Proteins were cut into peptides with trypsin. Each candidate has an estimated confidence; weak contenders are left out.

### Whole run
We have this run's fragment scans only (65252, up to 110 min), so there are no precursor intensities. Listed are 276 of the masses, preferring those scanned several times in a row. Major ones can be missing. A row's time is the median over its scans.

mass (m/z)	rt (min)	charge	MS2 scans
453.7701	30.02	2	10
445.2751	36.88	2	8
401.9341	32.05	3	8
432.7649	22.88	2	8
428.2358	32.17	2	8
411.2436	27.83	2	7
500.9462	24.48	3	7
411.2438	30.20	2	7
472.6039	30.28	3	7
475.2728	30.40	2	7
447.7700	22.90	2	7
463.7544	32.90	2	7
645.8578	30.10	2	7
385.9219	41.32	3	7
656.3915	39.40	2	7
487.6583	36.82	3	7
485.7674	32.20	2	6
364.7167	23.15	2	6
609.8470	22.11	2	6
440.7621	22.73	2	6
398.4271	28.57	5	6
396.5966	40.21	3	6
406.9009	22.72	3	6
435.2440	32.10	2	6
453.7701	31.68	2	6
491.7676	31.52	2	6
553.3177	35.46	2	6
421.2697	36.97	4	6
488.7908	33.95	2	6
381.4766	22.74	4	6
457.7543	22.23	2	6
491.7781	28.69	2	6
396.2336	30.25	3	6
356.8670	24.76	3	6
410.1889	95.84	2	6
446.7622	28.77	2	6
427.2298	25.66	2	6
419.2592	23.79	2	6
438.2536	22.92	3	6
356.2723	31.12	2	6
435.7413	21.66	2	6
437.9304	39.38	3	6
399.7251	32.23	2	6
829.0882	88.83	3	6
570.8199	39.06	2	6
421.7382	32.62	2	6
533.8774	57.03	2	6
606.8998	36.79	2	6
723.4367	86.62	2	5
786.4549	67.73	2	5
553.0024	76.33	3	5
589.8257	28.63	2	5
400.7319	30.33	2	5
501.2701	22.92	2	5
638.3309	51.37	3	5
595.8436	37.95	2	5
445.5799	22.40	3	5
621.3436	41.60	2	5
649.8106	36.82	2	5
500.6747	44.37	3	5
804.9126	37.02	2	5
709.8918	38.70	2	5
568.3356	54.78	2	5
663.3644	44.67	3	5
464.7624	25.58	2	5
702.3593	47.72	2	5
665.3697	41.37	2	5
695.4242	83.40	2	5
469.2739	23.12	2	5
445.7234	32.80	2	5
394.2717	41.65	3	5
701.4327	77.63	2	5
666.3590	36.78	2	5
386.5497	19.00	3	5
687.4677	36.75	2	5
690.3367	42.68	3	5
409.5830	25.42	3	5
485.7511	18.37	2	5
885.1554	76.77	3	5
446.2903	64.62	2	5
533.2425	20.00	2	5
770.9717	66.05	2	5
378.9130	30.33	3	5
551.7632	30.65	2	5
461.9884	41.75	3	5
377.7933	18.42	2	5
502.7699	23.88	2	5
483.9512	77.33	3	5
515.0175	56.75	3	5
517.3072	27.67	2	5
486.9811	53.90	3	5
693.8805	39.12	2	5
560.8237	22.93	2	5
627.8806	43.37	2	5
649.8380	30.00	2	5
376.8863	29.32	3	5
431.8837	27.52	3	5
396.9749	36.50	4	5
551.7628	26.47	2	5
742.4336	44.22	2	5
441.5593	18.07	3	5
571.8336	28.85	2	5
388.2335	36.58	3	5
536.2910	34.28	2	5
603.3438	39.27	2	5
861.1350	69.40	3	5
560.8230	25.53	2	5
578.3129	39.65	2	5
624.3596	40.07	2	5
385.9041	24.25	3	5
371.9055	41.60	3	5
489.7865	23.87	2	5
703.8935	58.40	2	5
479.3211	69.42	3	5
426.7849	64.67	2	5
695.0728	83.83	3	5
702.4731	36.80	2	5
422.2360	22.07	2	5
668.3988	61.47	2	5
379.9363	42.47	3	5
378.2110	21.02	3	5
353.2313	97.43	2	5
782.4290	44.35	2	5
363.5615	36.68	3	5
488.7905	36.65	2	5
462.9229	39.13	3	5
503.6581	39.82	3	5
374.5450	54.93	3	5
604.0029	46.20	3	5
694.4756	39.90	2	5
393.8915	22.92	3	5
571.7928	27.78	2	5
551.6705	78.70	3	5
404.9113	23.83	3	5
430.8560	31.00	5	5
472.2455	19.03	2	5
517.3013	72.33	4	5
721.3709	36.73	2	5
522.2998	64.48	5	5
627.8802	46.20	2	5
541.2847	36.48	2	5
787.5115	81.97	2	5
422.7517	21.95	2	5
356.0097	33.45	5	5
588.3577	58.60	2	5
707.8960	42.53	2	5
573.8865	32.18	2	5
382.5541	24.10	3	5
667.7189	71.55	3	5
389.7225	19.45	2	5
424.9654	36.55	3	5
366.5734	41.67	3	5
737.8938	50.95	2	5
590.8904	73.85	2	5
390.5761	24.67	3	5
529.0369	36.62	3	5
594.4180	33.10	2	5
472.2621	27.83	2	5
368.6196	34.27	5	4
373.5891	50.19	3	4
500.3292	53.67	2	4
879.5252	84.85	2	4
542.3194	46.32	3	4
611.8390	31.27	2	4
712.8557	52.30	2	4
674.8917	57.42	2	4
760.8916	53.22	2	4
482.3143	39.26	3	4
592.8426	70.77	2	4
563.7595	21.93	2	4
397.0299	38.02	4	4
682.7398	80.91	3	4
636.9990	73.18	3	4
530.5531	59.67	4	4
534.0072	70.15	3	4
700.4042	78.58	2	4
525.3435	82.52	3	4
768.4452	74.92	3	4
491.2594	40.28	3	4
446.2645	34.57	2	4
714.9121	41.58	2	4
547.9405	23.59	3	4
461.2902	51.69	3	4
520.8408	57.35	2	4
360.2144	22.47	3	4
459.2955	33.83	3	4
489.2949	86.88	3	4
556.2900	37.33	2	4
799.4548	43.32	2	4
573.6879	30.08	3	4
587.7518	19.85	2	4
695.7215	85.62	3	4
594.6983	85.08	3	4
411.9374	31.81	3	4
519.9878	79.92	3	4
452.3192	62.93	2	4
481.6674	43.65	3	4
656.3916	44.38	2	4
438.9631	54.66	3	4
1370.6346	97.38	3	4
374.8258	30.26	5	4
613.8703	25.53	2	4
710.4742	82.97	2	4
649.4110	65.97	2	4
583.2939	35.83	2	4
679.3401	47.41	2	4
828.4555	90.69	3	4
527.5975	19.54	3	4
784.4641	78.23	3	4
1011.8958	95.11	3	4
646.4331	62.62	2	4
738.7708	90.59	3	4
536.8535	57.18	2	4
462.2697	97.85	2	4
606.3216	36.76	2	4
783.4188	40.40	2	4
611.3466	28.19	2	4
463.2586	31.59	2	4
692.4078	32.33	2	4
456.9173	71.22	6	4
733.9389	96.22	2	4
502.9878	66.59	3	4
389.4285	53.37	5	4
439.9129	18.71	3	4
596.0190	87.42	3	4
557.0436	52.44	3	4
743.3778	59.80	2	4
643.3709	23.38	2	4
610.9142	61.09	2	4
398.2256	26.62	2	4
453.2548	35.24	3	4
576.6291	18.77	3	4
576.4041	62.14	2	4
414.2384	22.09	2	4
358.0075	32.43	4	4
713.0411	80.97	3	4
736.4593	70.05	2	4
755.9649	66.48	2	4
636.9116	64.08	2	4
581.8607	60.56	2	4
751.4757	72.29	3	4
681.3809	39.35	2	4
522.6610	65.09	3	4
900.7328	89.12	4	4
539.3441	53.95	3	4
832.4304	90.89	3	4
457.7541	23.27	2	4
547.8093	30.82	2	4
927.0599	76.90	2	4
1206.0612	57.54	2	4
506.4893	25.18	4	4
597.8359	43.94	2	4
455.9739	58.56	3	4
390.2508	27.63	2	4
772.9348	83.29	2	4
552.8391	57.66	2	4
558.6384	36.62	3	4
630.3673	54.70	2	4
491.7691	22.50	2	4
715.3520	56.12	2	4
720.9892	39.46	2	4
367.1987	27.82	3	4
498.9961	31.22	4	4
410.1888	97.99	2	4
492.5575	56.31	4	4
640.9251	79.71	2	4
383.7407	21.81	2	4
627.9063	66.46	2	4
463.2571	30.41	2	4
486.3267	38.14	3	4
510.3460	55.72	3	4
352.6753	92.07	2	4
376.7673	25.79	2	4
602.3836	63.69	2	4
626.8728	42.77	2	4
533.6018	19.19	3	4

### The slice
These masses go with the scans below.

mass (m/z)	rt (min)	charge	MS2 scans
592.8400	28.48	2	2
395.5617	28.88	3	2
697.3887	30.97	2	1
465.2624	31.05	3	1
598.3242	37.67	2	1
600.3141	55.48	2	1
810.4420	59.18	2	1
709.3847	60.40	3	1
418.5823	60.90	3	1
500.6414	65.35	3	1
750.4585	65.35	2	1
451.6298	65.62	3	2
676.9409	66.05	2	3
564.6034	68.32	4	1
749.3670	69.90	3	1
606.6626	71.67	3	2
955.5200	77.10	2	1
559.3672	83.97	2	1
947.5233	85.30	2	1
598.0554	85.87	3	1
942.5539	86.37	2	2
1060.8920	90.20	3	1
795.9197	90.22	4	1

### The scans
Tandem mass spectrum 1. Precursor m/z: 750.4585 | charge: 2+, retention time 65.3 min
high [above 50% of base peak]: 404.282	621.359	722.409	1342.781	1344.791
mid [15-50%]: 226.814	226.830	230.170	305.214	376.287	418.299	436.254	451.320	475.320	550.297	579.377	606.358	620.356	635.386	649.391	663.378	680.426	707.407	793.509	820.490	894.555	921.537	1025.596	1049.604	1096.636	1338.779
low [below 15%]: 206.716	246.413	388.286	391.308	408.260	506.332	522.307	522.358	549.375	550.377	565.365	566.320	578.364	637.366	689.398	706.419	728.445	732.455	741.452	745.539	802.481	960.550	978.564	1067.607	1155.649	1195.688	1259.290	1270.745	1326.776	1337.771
Assignment: [+304.2071]-VAMTLTGAK[+304.2071]
Match probability: 99%
Matched peaks:
mz,ion
451.320,y(1)
522.358,y(2)
579.377,y(3)
680.426,y(4)
793.509,y(5)
894.555,y(6)
1025.596,y(7)
1096.636,y(8)
404.282,b(1)
475.320,b(2)
606.358,b(3)
707.407,b(4)
820.490,b(5)
921.537,b(6)
978.564,b(7)
1049.604,b(8)
689.398,b(4)-18
802.481,b(5)-18
960.550,b(7)-18
376.287,a(1)
578.364,a(3)
741.452,p-18(2+)
305.214,intact tag

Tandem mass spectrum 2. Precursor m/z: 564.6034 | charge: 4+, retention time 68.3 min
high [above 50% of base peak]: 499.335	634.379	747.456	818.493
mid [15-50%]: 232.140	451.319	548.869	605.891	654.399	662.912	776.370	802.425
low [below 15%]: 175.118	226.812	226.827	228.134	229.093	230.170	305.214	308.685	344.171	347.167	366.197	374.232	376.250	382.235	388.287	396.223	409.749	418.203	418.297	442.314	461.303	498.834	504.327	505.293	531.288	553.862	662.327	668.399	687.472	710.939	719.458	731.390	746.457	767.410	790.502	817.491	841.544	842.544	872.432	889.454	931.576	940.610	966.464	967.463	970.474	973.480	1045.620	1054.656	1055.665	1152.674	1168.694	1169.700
Assignment: [+304.2071]-LTDLAINNVNK[+304.2071]K[+304.2071]
Match probability: 50%
Other possibilities: [+304.2071]-LTDLALNNVNK[+304.2071]K[+304.2071] (50%)
Matched peaks (top candidate):
mz,ion
451.319,y(1)
442.314,y(2)(2+)
499.335,y(3)(2+)
548.869,y(4)(2+)
605.891,y(5)(2+)
662.912,y(6)(2+)
719.458,y(7)(2+)
418.297,b(1)
747.456,b(4)
818.493,b(5)
931.576,b(6)
1045.620,b(7)
654.399,y(6)-17(2+)
710.939,y(7)-17(2+)
746.457,y(8)-17(2+)
790.502,a(5)
228.134,int. IN
229.093,int. NN
305.214,intact tag
Looks chimeric with: [+304.2071]-AEEPALNMLADGR, charge 3, m/z 564.30; its peaks: y(1) 175.118, y(2) 232.140, y(3) 347.167, y(4) 418.203, b(2) 505.293, y(5) 531.288, y(6) 662.327, b(4) 731.390, y(7) 776.370, b(5) 802.425, y(8) 889.454

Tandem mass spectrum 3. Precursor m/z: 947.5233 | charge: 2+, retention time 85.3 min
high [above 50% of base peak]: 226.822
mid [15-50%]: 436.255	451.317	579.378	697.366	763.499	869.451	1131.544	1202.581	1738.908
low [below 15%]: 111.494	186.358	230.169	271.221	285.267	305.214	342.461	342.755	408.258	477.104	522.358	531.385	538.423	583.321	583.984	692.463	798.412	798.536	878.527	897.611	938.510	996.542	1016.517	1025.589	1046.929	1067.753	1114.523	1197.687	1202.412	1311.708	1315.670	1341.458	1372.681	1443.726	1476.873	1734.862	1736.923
Assignment: [+304.2071]-MFNTAFDALGAK[+304.2071]
Match probability: 99%
Matched peaks:
mz,ion
451.317,y(1)
522.358,y(2)
579.378,y(3)
692.463,y(4)
763.499,y(5)
878.527,y(6)
1025.589,y(7)
1197.687,y(9)
1311.708,y(10)
436.255,b(1)
583.321,b(2)
697.366,b(3)
798.412,b(4)
869.451,b(5)
1016.517,b(6)
1131.544,b(7)
1202.581,b(8)
1315.670,b(9)
1372.681,b(10)
1443.726,b(11)
1114.523,b(7)-17
408.258,a(1)
938.510,p-18(2+)
305.214,intact tag

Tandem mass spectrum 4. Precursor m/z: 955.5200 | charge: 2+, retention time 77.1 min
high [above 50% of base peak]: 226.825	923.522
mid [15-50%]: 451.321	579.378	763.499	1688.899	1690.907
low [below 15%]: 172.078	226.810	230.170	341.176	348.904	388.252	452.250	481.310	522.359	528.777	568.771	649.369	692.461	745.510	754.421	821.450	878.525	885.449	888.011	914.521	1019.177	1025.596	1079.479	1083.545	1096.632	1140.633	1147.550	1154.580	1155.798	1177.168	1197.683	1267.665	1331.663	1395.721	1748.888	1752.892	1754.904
Relative to scan 3, the neutral mass is about 15.99 Da heavier. The peaks in common include that scan's y(1), y(2), y(3), y(4), y(5), y(6), y(7) and y(9). Shifted by that mass: scan 3's b(1) to 452.250, b(5) to 885.449, b(7) to 1147.550, b(9) to 1331.663.
Assignment: [+304.2071]-M[+15.9949]FNTAFDALGAK[+304.2071]
Match probability: 99%
Matched peaks:
mz,ion
451.321,y(1)
522.359,y(2)
579.378,y(3)
692.461,y(4)
763.499,y(5)
878.525,y(6)
1025.596,y(7)
1096.632,y(8)
1197.683,y(9)
452.250,b(1)
885.449,b(5)
1147.550,b(7)
1331.663,b(9)
821.450,b(5)-64
1083.545,b(7)-64
1154.580,b(8)-64
1267.665,b(9)-64
1395.721,b(11)-64
923.522,p-64(2+)

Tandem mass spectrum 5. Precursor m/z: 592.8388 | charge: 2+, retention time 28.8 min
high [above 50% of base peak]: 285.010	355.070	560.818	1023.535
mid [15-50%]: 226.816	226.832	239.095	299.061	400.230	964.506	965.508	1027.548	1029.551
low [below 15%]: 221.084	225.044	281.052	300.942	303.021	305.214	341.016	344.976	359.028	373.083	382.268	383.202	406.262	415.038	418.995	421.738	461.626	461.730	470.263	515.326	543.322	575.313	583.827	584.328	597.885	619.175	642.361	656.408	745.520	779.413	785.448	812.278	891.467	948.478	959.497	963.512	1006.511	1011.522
Assignment: [+304.2071]-THIEGPAR
Match probability: 90%
Matched peaks:
mz,ion
400.230,y(4)
642.361,y(6)
779.413,y(7)
406.262,b(1)
543.322,b(2)
656.408,b(3)
785.448,b(4)
421.738,b(5)(2+)
470.263,b(6)(2+)
383.202,y(4)-17
515.326,a(2)
583.827,p-18(2+)
584.328,p-17(2+)
305.214,intact tag

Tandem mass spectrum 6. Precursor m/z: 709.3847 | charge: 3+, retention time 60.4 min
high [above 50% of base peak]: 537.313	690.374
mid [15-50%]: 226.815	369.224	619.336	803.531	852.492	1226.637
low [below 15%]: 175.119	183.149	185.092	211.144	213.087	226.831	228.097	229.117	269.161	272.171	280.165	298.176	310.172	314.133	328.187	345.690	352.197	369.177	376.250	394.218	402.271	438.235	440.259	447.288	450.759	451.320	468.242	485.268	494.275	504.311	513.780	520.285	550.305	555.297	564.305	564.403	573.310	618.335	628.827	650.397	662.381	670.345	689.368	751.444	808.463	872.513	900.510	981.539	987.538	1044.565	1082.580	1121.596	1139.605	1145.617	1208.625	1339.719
Assignment: [+304.2071]-AAGDAPLSGTETTLPAPPR
Match probability: 99%
Matched peaks:
mz,ion
175.119,y(1)
272.171,y(2)
369.224,y(3)
440.259,y(4)
537.313,y(5)
269.161,y(5)(2+)
650.397,y(6)
751.444,y(7)
852.492,y(8)
981.539,y(9)
1082.580,y(10)
1139.605,y(11)
1226.637,y(12)
1339.719,y(13)
376.250,b(1)
447.288,b(2)
504.311,b(3)
619.336,b(4)
690.374,b(5)
900.510,b(7)
987.538,b(8)
1044.565,b(9)
1145.617,b(10)
352.197,y(3)-17
520.285,y(5)-17
1121.596,y(11)-18
1208.625,y(12)-18
662.381,a(5)
872.513,a(7)
183.149,int. PL-28
211.144,int. PL
280.165,int. PLS-18
298.176,int. PLS

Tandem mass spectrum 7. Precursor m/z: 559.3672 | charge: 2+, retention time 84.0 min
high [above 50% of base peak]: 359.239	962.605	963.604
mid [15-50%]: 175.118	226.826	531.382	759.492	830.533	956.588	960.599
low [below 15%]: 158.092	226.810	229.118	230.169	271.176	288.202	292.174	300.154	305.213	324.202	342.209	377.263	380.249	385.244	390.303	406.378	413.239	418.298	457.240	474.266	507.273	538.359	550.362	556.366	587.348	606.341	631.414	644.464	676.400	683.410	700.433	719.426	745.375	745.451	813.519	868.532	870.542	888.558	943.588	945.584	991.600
Assignment: [+304.2071]-LLLDALR
Match probability: 99%
Matched peaks:
mz,ion
175.118,y(1)
288.202,y(2)
359.239,y(3)
474.266,y(4)
587.348,y(5)
700.433,y(6)
418.298,b(1)
531.382,b(2)
644.464,b(3)
759.492,b(4)
830.533,b(5)
158.092,y(1)-17
271.176,y(2)-17
342.209,y(3)-17
457.240,y(4)-17
683.410,y(6)-17
390.303,a(1)
550.362,p-18(2+)
300.154,int. LDA
413.239,int. LLDA
305.213,intact tag

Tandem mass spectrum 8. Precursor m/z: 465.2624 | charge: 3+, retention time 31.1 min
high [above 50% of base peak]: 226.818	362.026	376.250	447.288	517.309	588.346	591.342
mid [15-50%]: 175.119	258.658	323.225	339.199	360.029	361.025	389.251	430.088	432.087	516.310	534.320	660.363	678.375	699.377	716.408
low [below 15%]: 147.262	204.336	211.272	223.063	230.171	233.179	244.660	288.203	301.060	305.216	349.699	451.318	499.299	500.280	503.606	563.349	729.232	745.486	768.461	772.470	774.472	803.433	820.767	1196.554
Assignment: [+304.2071]-AASGSQAQTLR
Match probability: 99%
Matched peaks:
mz,ion
175.119,y(1)
288.203,y(2)
389.251,y(3)
517.309,y(4)
588.346,y(5)
716.408,y(6)
803.433,y(7)
376.250,b(1)
447.288,b(2)
534.320,b(3)
591.342,b(4)
678.375,b(5)
499.299,y(4)-18
500.280,y(4)-17
699.377,y(6)-17
349.699,y(6)-18(2+)
516.310,b(3)-18
660.363,b(5)-18
563.349,a(4)
305.216,intact tag

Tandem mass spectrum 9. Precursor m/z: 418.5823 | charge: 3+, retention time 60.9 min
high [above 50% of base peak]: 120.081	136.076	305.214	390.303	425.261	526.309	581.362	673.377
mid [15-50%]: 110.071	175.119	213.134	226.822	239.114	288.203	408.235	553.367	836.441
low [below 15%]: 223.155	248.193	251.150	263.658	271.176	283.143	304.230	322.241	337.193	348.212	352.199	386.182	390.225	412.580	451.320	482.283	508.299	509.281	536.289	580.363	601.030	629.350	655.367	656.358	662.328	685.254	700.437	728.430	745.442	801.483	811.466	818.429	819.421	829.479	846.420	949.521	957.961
Assignment: [+304.2071]-IYFTHLR
Match probability: 99%
Matched peaks:
mz,ion
175.119,y(1)
288.203,y(2)
425.261,y(3)
213.134,y(3)(2+)
526.309,y(4)
263.658,y(4)(2+)
673.377,y(5)
337.193,y(5)(2+)
836.441,y(6)
581.362,b(2)
728.430,b(3)
829.479,b(4)
271.176,y(2)-17
408.235,y(3)-17
508.299,y(4)-18
509.281,y(4)-17
655.367,y(5)-18
818.429,y(6)-18
819.421,y(6)-17
811.466,b(4)-18
390.303,a(1)
553.367,a(2)
700.437,a(3)
801.483,a(4)
412.580,p-18(3+)
223.155,int. HL-28
239.114,int. TH
251.150,int. HL
352.199,int. THL
386.182,int. FTH
110.071,imm. H
120.081,imm. F
136.076,imm. Y
305.214,intact tag

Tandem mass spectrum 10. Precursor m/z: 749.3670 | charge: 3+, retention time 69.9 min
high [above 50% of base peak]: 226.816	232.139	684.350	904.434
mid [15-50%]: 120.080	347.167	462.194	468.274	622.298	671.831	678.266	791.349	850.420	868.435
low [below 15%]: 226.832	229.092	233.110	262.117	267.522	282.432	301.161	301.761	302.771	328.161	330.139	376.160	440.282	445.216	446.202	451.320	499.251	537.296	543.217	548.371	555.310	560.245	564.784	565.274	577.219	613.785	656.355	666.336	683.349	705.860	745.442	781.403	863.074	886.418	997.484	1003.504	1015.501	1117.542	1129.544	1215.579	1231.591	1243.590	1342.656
Assignment: [+304.2071]-YSEPSFNNVIITDDN[+0.9840]GR
Match probability: 99%
Matched peaks:
mz,ion
232.139,y(2)
347.167,y(3)
462.194,y(4)
577.219,y(5)
678.266,y(6)
791.349,y(7)
904.434,y(8)
1003.504,y(9)
1117.542,y(10)
1231.591,y(11)
468.274,b(1)
555.310,b(2)
684.350,b(3)
781.403,b(4)
868.435,b(5)
1015.501,b(6)
1129.544,b(7)
1243.590,b(8)
1342.656,b(9)
330.139,y(3)-17
886.418,y(8)-18
537.296,b(2)-18
666.336,b(3)-18
850.420,b(5)-18
997.484,b(6)-18
440.282,a(1)
656.355,a(3)
229.092,int. NN
262.117,int. FN
328.161,int. NNV
376.160,int. FNN
446.202,int. PSFN
560.245,int. PSFNN
120.080,imm. F

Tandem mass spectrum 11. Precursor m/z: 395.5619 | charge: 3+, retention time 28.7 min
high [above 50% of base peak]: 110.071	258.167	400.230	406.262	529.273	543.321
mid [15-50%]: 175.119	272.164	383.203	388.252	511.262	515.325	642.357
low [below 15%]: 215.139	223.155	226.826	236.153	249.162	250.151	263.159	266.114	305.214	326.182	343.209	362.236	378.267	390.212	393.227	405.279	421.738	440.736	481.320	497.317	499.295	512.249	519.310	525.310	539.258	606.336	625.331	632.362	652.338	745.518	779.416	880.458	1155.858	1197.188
Same neutral mass as scan 5, at another charge and at about the same time. The peaks in common include scan 5's b(1), b(2), b(5)(2+), y(4), y(6) and y(7).
Assignment: [+304.2071]-THIEGPAR
Match probability: 99%
Matched peaks:
mz,ion
175.119,y(1)
343.209,y(3)
400.230,y(4)
529.273,y(5)
642.357,y(6)
779.416,y(7)
390.212,y(7)(2+)
406.262,b(1)
543.321,b(2)
272.164,b(2)(2+)
393.227,b(4)(2+)
421.738,b(5)(2+)
326.182,y(3)-17
383.203,y(4)-17
511.262,y(5)-18
512.249,y(5)-17
625.331,y(6)-17
525.310,b(2)-18
263.159,b(2)-18(2+)
378.267,a(1)
515.325,a(2)
110.071,imm. H
305.214,intact tag

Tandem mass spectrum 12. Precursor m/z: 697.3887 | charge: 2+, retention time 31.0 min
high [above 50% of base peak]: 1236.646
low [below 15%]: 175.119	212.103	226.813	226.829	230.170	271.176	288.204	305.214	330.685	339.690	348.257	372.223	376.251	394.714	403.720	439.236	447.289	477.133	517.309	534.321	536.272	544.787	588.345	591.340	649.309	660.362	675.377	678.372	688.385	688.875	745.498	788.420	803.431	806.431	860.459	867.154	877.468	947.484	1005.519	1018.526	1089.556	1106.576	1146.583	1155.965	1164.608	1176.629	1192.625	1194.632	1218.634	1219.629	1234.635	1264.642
Same neutral mass as scan 8, at another charge and at about the same time. Shared peaks include that scan's b(3), b(4), b(5), y(1), y(2), y(4), y(5) and y(7).
Assignment: [+304.2071]-AASGSQAQTLR
Match probability: 99%
Matched peaks:
mz,ion
175.119,y(1)
288.204,y(2)
517.309,y(4)
588.345,y(5)
803.431,y(7)
860.459,y(8)
947.484,y(9)
1018.526,y(10)
376.251,b(1)
447.289,b(2)
534.321,b(3)
591.340,b(4)
678.372,b(5)
806.431,b(6)
877.468,b(7)
1005.519,b(8)
1106.576,b(9)
271.176,y(2)-17
372.223,y(3)-17
660.362,b(5)-18
788.420,b(6)-18
1089.556,b(9)-17
348.257,a(1)
688.385,p-18(2+)
688.875,p-17(2+)
305.214,intact tag

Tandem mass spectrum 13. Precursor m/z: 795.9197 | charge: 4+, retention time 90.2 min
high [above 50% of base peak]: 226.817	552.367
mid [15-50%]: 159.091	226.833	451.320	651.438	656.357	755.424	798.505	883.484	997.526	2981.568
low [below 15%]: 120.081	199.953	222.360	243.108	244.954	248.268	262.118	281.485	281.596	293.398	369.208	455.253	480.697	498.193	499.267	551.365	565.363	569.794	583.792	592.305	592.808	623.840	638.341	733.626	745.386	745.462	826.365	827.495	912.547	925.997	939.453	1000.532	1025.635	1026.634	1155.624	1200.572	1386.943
Assignment: [+304.2071]-YSTVQNWFPGDNNTGGILNFVTK[+304.2071]
Match probability: 99%
Matched peaks:
mz,ion
451.320,y(1)
552.367,y(2)
651.438,y(3)
798.505,y(4)
912.547,y(5)
1025.635,y(6)
925.997,y(15)(2+)
656.357,b(3)
755.424,b(4)
883.484,b(5)
997.526,b(6)
638.341,b(3)-18
243.108,int. QN
262.118,int. NF
498.193,int. PGDNN
120.081,imm. F
159.091,imm. W
1026.634,y(6) isotope

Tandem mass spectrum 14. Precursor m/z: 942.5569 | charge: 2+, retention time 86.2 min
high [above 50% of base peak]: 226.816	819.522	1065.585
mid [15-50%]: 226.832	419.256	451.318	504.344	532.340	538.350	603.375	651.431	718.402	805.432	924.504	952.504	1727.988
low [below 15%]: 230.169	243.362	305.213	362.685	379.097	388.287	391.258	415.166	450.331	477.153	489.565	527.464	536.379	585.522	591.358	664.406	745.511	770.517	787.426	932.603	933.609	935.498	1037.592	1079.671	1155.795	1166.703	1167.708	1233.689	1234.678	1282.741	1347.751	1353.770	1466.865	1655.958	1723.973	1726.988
Assignment: [+304.2071]-NIADSFLPALSK[+304.2071]
Match probability: 99%
Matched peaks:
mz,ion
451.318,y(1)
538.350,y(2)
651.431,y(3)
819.522,y(5)
932.603,y(6)
1079.671,y(7)
1166.703,y(8)
419.256,b(1)
532.340,b(2)
603.375,b(3)
718.402,b(4)
805.432,b(5)
952.504,b(6)
1065.585,b(7)
787.426,b(5)-18
391.258,a(1)
504.344,a(2)
924.504,a(6)
1037.592,a(7)
305.213,intact tag

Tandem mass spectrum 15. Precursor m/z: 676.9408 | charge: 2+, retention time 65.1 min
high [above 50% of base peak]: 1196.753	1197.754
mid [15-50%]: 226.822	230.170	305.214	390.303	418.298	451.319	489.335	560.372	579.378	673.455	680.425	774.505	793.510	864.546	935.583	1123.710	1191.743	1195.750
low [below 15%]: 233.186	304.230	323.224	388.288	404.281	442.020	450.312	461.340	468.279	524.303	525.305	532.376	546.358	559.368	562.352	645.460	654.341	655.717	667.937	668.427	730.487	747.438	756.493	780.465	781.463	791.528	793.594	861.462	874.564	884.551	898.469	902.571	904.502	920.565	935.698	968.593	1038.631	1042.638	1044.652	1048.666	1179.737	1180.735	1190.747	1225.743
Assignment: [+304.2071]-LAALTQK[+304.2071]
Match probability: 99%
Matched peaks:
mz,ion
451.319,y(1)
579.378,y(2)
680.425,y(3)
793.510,y(4)
864.546,y(5)
935.583,y(6)
418.298,b(1)
489.335,b(2)
560.372,b(3)
673.455,b(4)
774.505,b(5)
562.352,y(2)-17
756.493,b(5)-18
884.551,b(6)-18
390.303,a(1)
461.340,a(2)
532.376,a(3)
645.460,a(4)
667.937,p-18(2+)
668.427,p-17(2+)
305.214,intact tag

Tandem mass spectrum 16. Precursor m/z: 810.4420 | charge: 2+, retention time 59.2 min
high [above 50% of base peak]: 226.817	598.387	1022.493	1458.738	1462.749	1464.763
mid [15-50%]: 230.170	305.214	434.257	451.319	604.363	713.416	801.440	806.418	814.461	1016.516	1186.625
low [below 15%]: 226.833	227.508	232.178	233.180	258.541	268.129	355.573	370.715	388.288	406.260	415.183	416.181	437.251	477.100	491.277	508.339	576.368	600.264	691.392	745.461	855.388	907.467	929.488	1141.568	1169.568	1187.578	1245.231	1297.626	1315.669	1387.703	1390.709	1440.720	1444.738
Assignment: [+304.2071]-EGLSDTDFK[+304.2071]
Match probability: 99%
Matched peaks:
mz,ion
451.319,y(1)
598.387,y(2)
713.416,y(3)
814.461,y(4)
929.488,y(5)
1016.516,y(6)
1186.625,y(8)
434.257,b(1)
491.277,b(2)
604.363,b(3)
691.392,b(4)
806.418,b(5)
907.467,b(6)
1022.493,b(7)
1169.568,b(8)
406.260,a(1)
576.368,a(3)
1141.568,a(8)
801.440,p-18(2+)
305.214,intact tag

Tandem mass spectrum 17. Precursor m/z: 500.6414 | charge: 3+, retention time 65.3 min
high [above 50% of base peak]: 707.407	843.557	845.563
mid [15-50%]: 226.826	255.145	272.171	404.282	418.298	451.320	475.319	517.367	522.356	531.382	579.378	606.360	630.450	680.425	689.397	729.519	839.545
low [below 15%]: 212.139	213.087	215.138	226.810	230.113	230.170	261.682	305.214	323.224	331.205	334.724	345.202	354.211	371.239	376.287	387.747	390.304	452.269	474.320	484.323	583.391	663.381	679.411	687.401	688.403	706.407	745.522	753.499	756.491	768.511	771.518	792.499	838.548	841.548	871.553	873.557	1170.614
Same neutral mass as scan 1, at another charge and at about the same time. Recurring here: that scan's b(1), b(2), b(3), b(4), y(1), y(2), y(3) and y(4).
Assignment: [+304.2071]-VAMTLTGAK[+304.2071]
Match probability: 99%
Matched peaks:
mz,ion
451.320,y(1)
522.356,y(2)
261.682,y(2)(2+)
579.378,y(3)
680.425,y(4)
404.282,b(1)
475.319,b(2)
606.360,b(3)
707.407,b(4)
689.397,b(4)-18
376.287,a(1)
679.411,a(4)
230.113,int. TGA
305.214,intact tag

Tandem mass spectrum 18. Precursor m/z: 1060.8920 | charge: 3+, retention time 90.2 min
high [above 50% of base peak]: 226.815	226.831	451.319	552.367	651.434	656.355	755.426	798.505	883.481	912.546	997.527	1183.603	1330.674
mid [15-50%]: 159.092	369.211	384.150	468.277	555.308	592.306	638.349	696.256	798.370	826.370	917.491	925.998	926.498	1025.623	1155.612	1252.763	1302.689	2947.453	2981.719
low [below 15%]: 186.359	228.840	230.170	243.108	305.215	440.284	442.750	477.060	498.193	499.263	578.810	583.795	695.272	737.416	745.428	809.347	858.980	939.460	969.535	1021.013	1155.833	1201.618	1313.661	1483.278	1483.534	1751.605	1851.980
The same neutral mass as scan 13, at another charge and at about the same time. Shared peaks include scan 13's b(6), y(1), y(2), y(3), y(4), y(5), y(6) and y(15)(2+).
Assignment: [+304.2071]-YSTVQNWFPGDNNTGGILNFVTK[+304.2071]
Match probability: 99%
Matched peaks:
mz,ion
451.319,y(1)
552.367,y(2)
651.434,y(3)
798.505,y(4)
912.546,y(5)
1025.623,y(6)
1252.763,y(9)
925.998,y(15)(2+)
468.277,b(1)
555.308,b(2)
656.355,b(3)
755.426,b(4)
883.481,b(5)
997.527,b(6)
1183.603,b(7)
1330.674,b(8)
917.491,y(15)-17(2+)
638.349,b(3)-18
737.416,b(4)-18
440.284,a(1)
969.535,a(6)
1155.612,a(7)
243.108,int. QN
384.150,int. PGDN
498.193,int. PGDNN
159.092,imm. W
305.215,intact tag
926.498,y(15)(2+) isotope

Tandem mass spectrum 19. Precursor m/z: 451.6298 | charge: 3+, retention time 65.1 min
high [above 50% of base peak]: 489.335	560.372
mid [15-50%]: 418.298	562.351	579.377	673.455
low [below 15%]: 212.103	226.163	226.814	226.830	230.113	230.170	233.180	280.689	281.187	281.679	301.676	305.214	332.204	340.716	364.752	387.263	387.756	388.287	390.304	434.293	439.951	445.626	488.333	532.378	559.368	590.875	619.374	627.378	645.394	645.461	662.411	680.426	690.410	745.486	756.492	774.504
The same neutral mass as scan 15, in a different charge state and at about the same time. Shared peaks include that scan's b(1), b(2), b(3), b(4), b(5), y(2) and y(3).
Assignment: [+304.2071]-LAALTQK[+304.2071]
Match probability: 99%
Matched peaks:
mz,ion
226.163,y(1)(2+)
579.377,y(2)
680.426,y(3)
340.716,y(3)(2+)
418.298,b(1)
489.335,b(2)
560.372,b(3)
673.455,b(4)
774.504,b(5)
434.293,y(1)-17
562.351,y(2)-17
281.679,y(2)-17(2+)
662.411,y(3)-18
332.204,y(3)-17(2+)
756.492,b(5)-18
390.304,a(1)
532.378,a(3)
645.461,a(4)
445.626,p-18(3+)
212.103,int. TQ-18
230.113,int. TQ
305.214,intact tag

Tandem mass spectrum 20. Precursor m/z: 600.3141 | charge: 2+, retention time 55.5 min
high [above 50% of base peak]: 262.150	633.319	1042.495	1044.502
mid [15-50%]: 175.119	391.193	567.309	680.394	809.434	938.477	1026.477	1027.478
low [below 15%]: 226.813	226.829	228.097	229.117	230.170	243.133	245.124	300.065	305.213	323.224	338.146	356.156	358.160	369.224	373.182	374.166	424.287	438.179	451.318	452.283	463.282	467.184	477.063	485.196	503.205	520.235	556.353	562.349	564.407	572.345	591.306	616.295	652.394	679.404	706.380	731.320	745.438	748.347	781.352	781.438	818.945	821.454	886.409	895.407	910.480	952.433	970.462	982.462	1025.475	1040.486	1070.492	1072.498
Assignment: [+304.2071]-FDLEESR
Match probability: 99%
Matched peaks:
mz,ion
175.119,y(1)
262.150,y(2)
391.193,y(3)
520.235,y(4)
633.319,y(5)
748.347,y(6)
452.283,b(1)
567.309,b(2)
680.394,b(3)
809.434,b(4)
938.477,b(5)
245.124,y(2)-17
373.182,y(3)-18
374.166,y(3)-17
503.205,y(4)-17
616.295,y(5)-17
731.320,y(6)-17
424.287,a(1)
652.394,a(3)
781.438,a(4)
910.480,a(5)
591.306,p-18(2+)
229.117,int. DL
243.133,int. LE
358.160,int. DLE
305.213,intact tag

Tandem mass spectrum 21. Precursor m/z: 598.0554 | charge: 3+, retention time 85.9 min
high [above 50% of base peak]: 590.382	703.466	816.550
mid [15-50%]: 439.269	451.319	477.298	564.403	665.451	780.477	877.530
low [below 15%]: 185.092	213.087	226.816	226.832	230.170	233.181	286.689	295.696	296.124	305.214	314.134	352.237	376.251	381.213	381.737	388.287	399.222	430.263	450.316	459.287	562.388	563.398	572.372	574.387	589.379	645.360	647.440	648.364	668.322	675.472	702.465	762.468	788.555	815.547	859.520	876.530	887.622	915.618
Assignment: [+304.2071]-ATILLVPDTLK[+304.2071]
Match probability: 99%
Matched peaks:
mz,ion
451.319,y(1)
564.403,y(2)
665.451,y(3)
780.477,y(4)
877.530,y(5)
439.269,y(5)(2+)
376.251,b(1)
477.298,b(2)
590.382,b(3)
703.466,b(4)
816.550,b(5)
915.618,b(6)
647.440,y(3)-18
762.468,y(4)-18
381.737,y(4)-18(2+)
859.520,y(5)-18
430.263,y(5)-18(2+)
459.287,b(2)-18
572.372,b(3)-18
562.388,a(3)
675.472,a(4)
788.555,a(5)
887.622,a(6)
185.092,int. PD-28
213.087,int. PD
296.124,int. PDT-18
314.134,int. PDT
305.214,intact tag

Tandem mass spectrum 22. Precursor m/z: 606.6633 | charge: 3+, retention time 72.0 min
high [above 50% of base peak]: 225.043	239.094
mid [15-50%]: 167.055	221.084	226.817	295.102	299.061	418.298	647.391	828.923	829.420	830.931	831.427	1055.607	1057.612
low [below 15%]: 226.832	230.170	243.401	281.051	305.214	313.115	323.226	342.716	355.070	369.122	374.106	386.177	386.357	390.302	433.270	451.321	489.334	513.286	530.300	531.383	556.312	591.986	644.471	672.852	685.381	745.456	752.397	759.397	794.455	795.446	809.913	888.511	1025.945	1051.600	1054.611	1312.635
Assignment: not identified

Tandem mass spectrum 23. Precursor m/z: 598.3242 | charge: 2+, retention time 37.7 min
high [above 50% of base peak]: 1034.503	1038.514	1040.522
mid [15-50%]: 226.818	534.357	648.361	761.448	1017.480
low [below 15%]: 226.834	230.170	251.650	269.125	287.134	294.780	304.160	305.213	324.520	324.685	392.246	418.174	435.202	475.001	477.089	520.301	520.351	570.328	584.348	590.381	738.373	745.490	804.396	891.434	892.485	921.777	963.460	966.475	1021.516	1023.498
Assignment: [+304.2071]-SQQLMER
Match probability: 99%
Matched peaks:
mz,ion
304.160,y(2)
435.202,y(3)
804.396,y(6)
392.246,b(1)
520.301,b(2)
648.361,b(3)
761.448,b(4)
892.485,b(5)
1021.516,b(6)
287.134,y(2)-17
418.174,y(3)-17
305.213,intact tag

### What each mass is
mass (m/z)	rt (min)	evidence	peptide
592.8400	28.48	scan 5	[+304.2071]-THIEGPAR
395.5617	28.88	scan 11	[+304.2071]-THIEGPAR
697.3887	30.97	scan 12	[+304.2071]-AASGSQAQTLR
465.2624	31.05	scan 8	[+304.2071]-AASGSQAQTLR
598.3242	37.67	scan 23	[+304.2071]-SQQLMER
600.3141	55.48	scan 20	[+304.2071]-FDLEESR
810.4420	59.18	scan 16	[+304.2071]-EGLSDTDFK[+304.2071]
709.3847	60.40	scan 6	[+304.2071]-AAGDAPLSGTETTLPAPPR
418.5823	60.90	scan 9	[+304.2071]-IYFTHLR
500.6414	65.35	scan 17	[+304.2071]-VAMTLTGAK[+304.2071]
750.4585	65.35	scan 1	[+304.2071]-VAMTLTGAK[+304.2071]
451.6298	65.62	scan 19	[+304.2071]-LAALTQK[+304.2071]
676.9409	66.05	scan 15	[+304.2071]-LAALTQK[+304.2071]
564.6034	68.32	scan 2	[+304.2071]-LTDLAINNVNK[+304.2071]K[+304.2071] (I or L uncertain)
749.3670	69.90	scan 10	[+304.2071]-YSEPSFNNVIITDDN[+0.9840]GR
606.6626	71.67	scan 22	no label
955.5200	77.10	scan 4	[+304.2071]-M[+15.9949]FNTAFDALGAK[+304.2071]
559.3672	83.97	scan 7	[+304.2071]-LLLDALR
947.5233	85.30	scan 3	[+304.2071]-MFNTAFDALGAK[+304.2071]
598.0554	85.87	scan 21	[+304.2071]-ATILLVPDTLK[+304.2071]
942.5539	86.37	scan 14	[+304.2071]-NIADSFLPALSK[+304.2071]
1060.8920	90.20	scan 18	[+304.2071]-YSTVQNWFPGDNNTGGILNFVTK[+304.2071]
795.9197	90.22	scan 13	[+304.2071]-YSTVQNWFPGDNNTGGILNFVTK[+304.2071]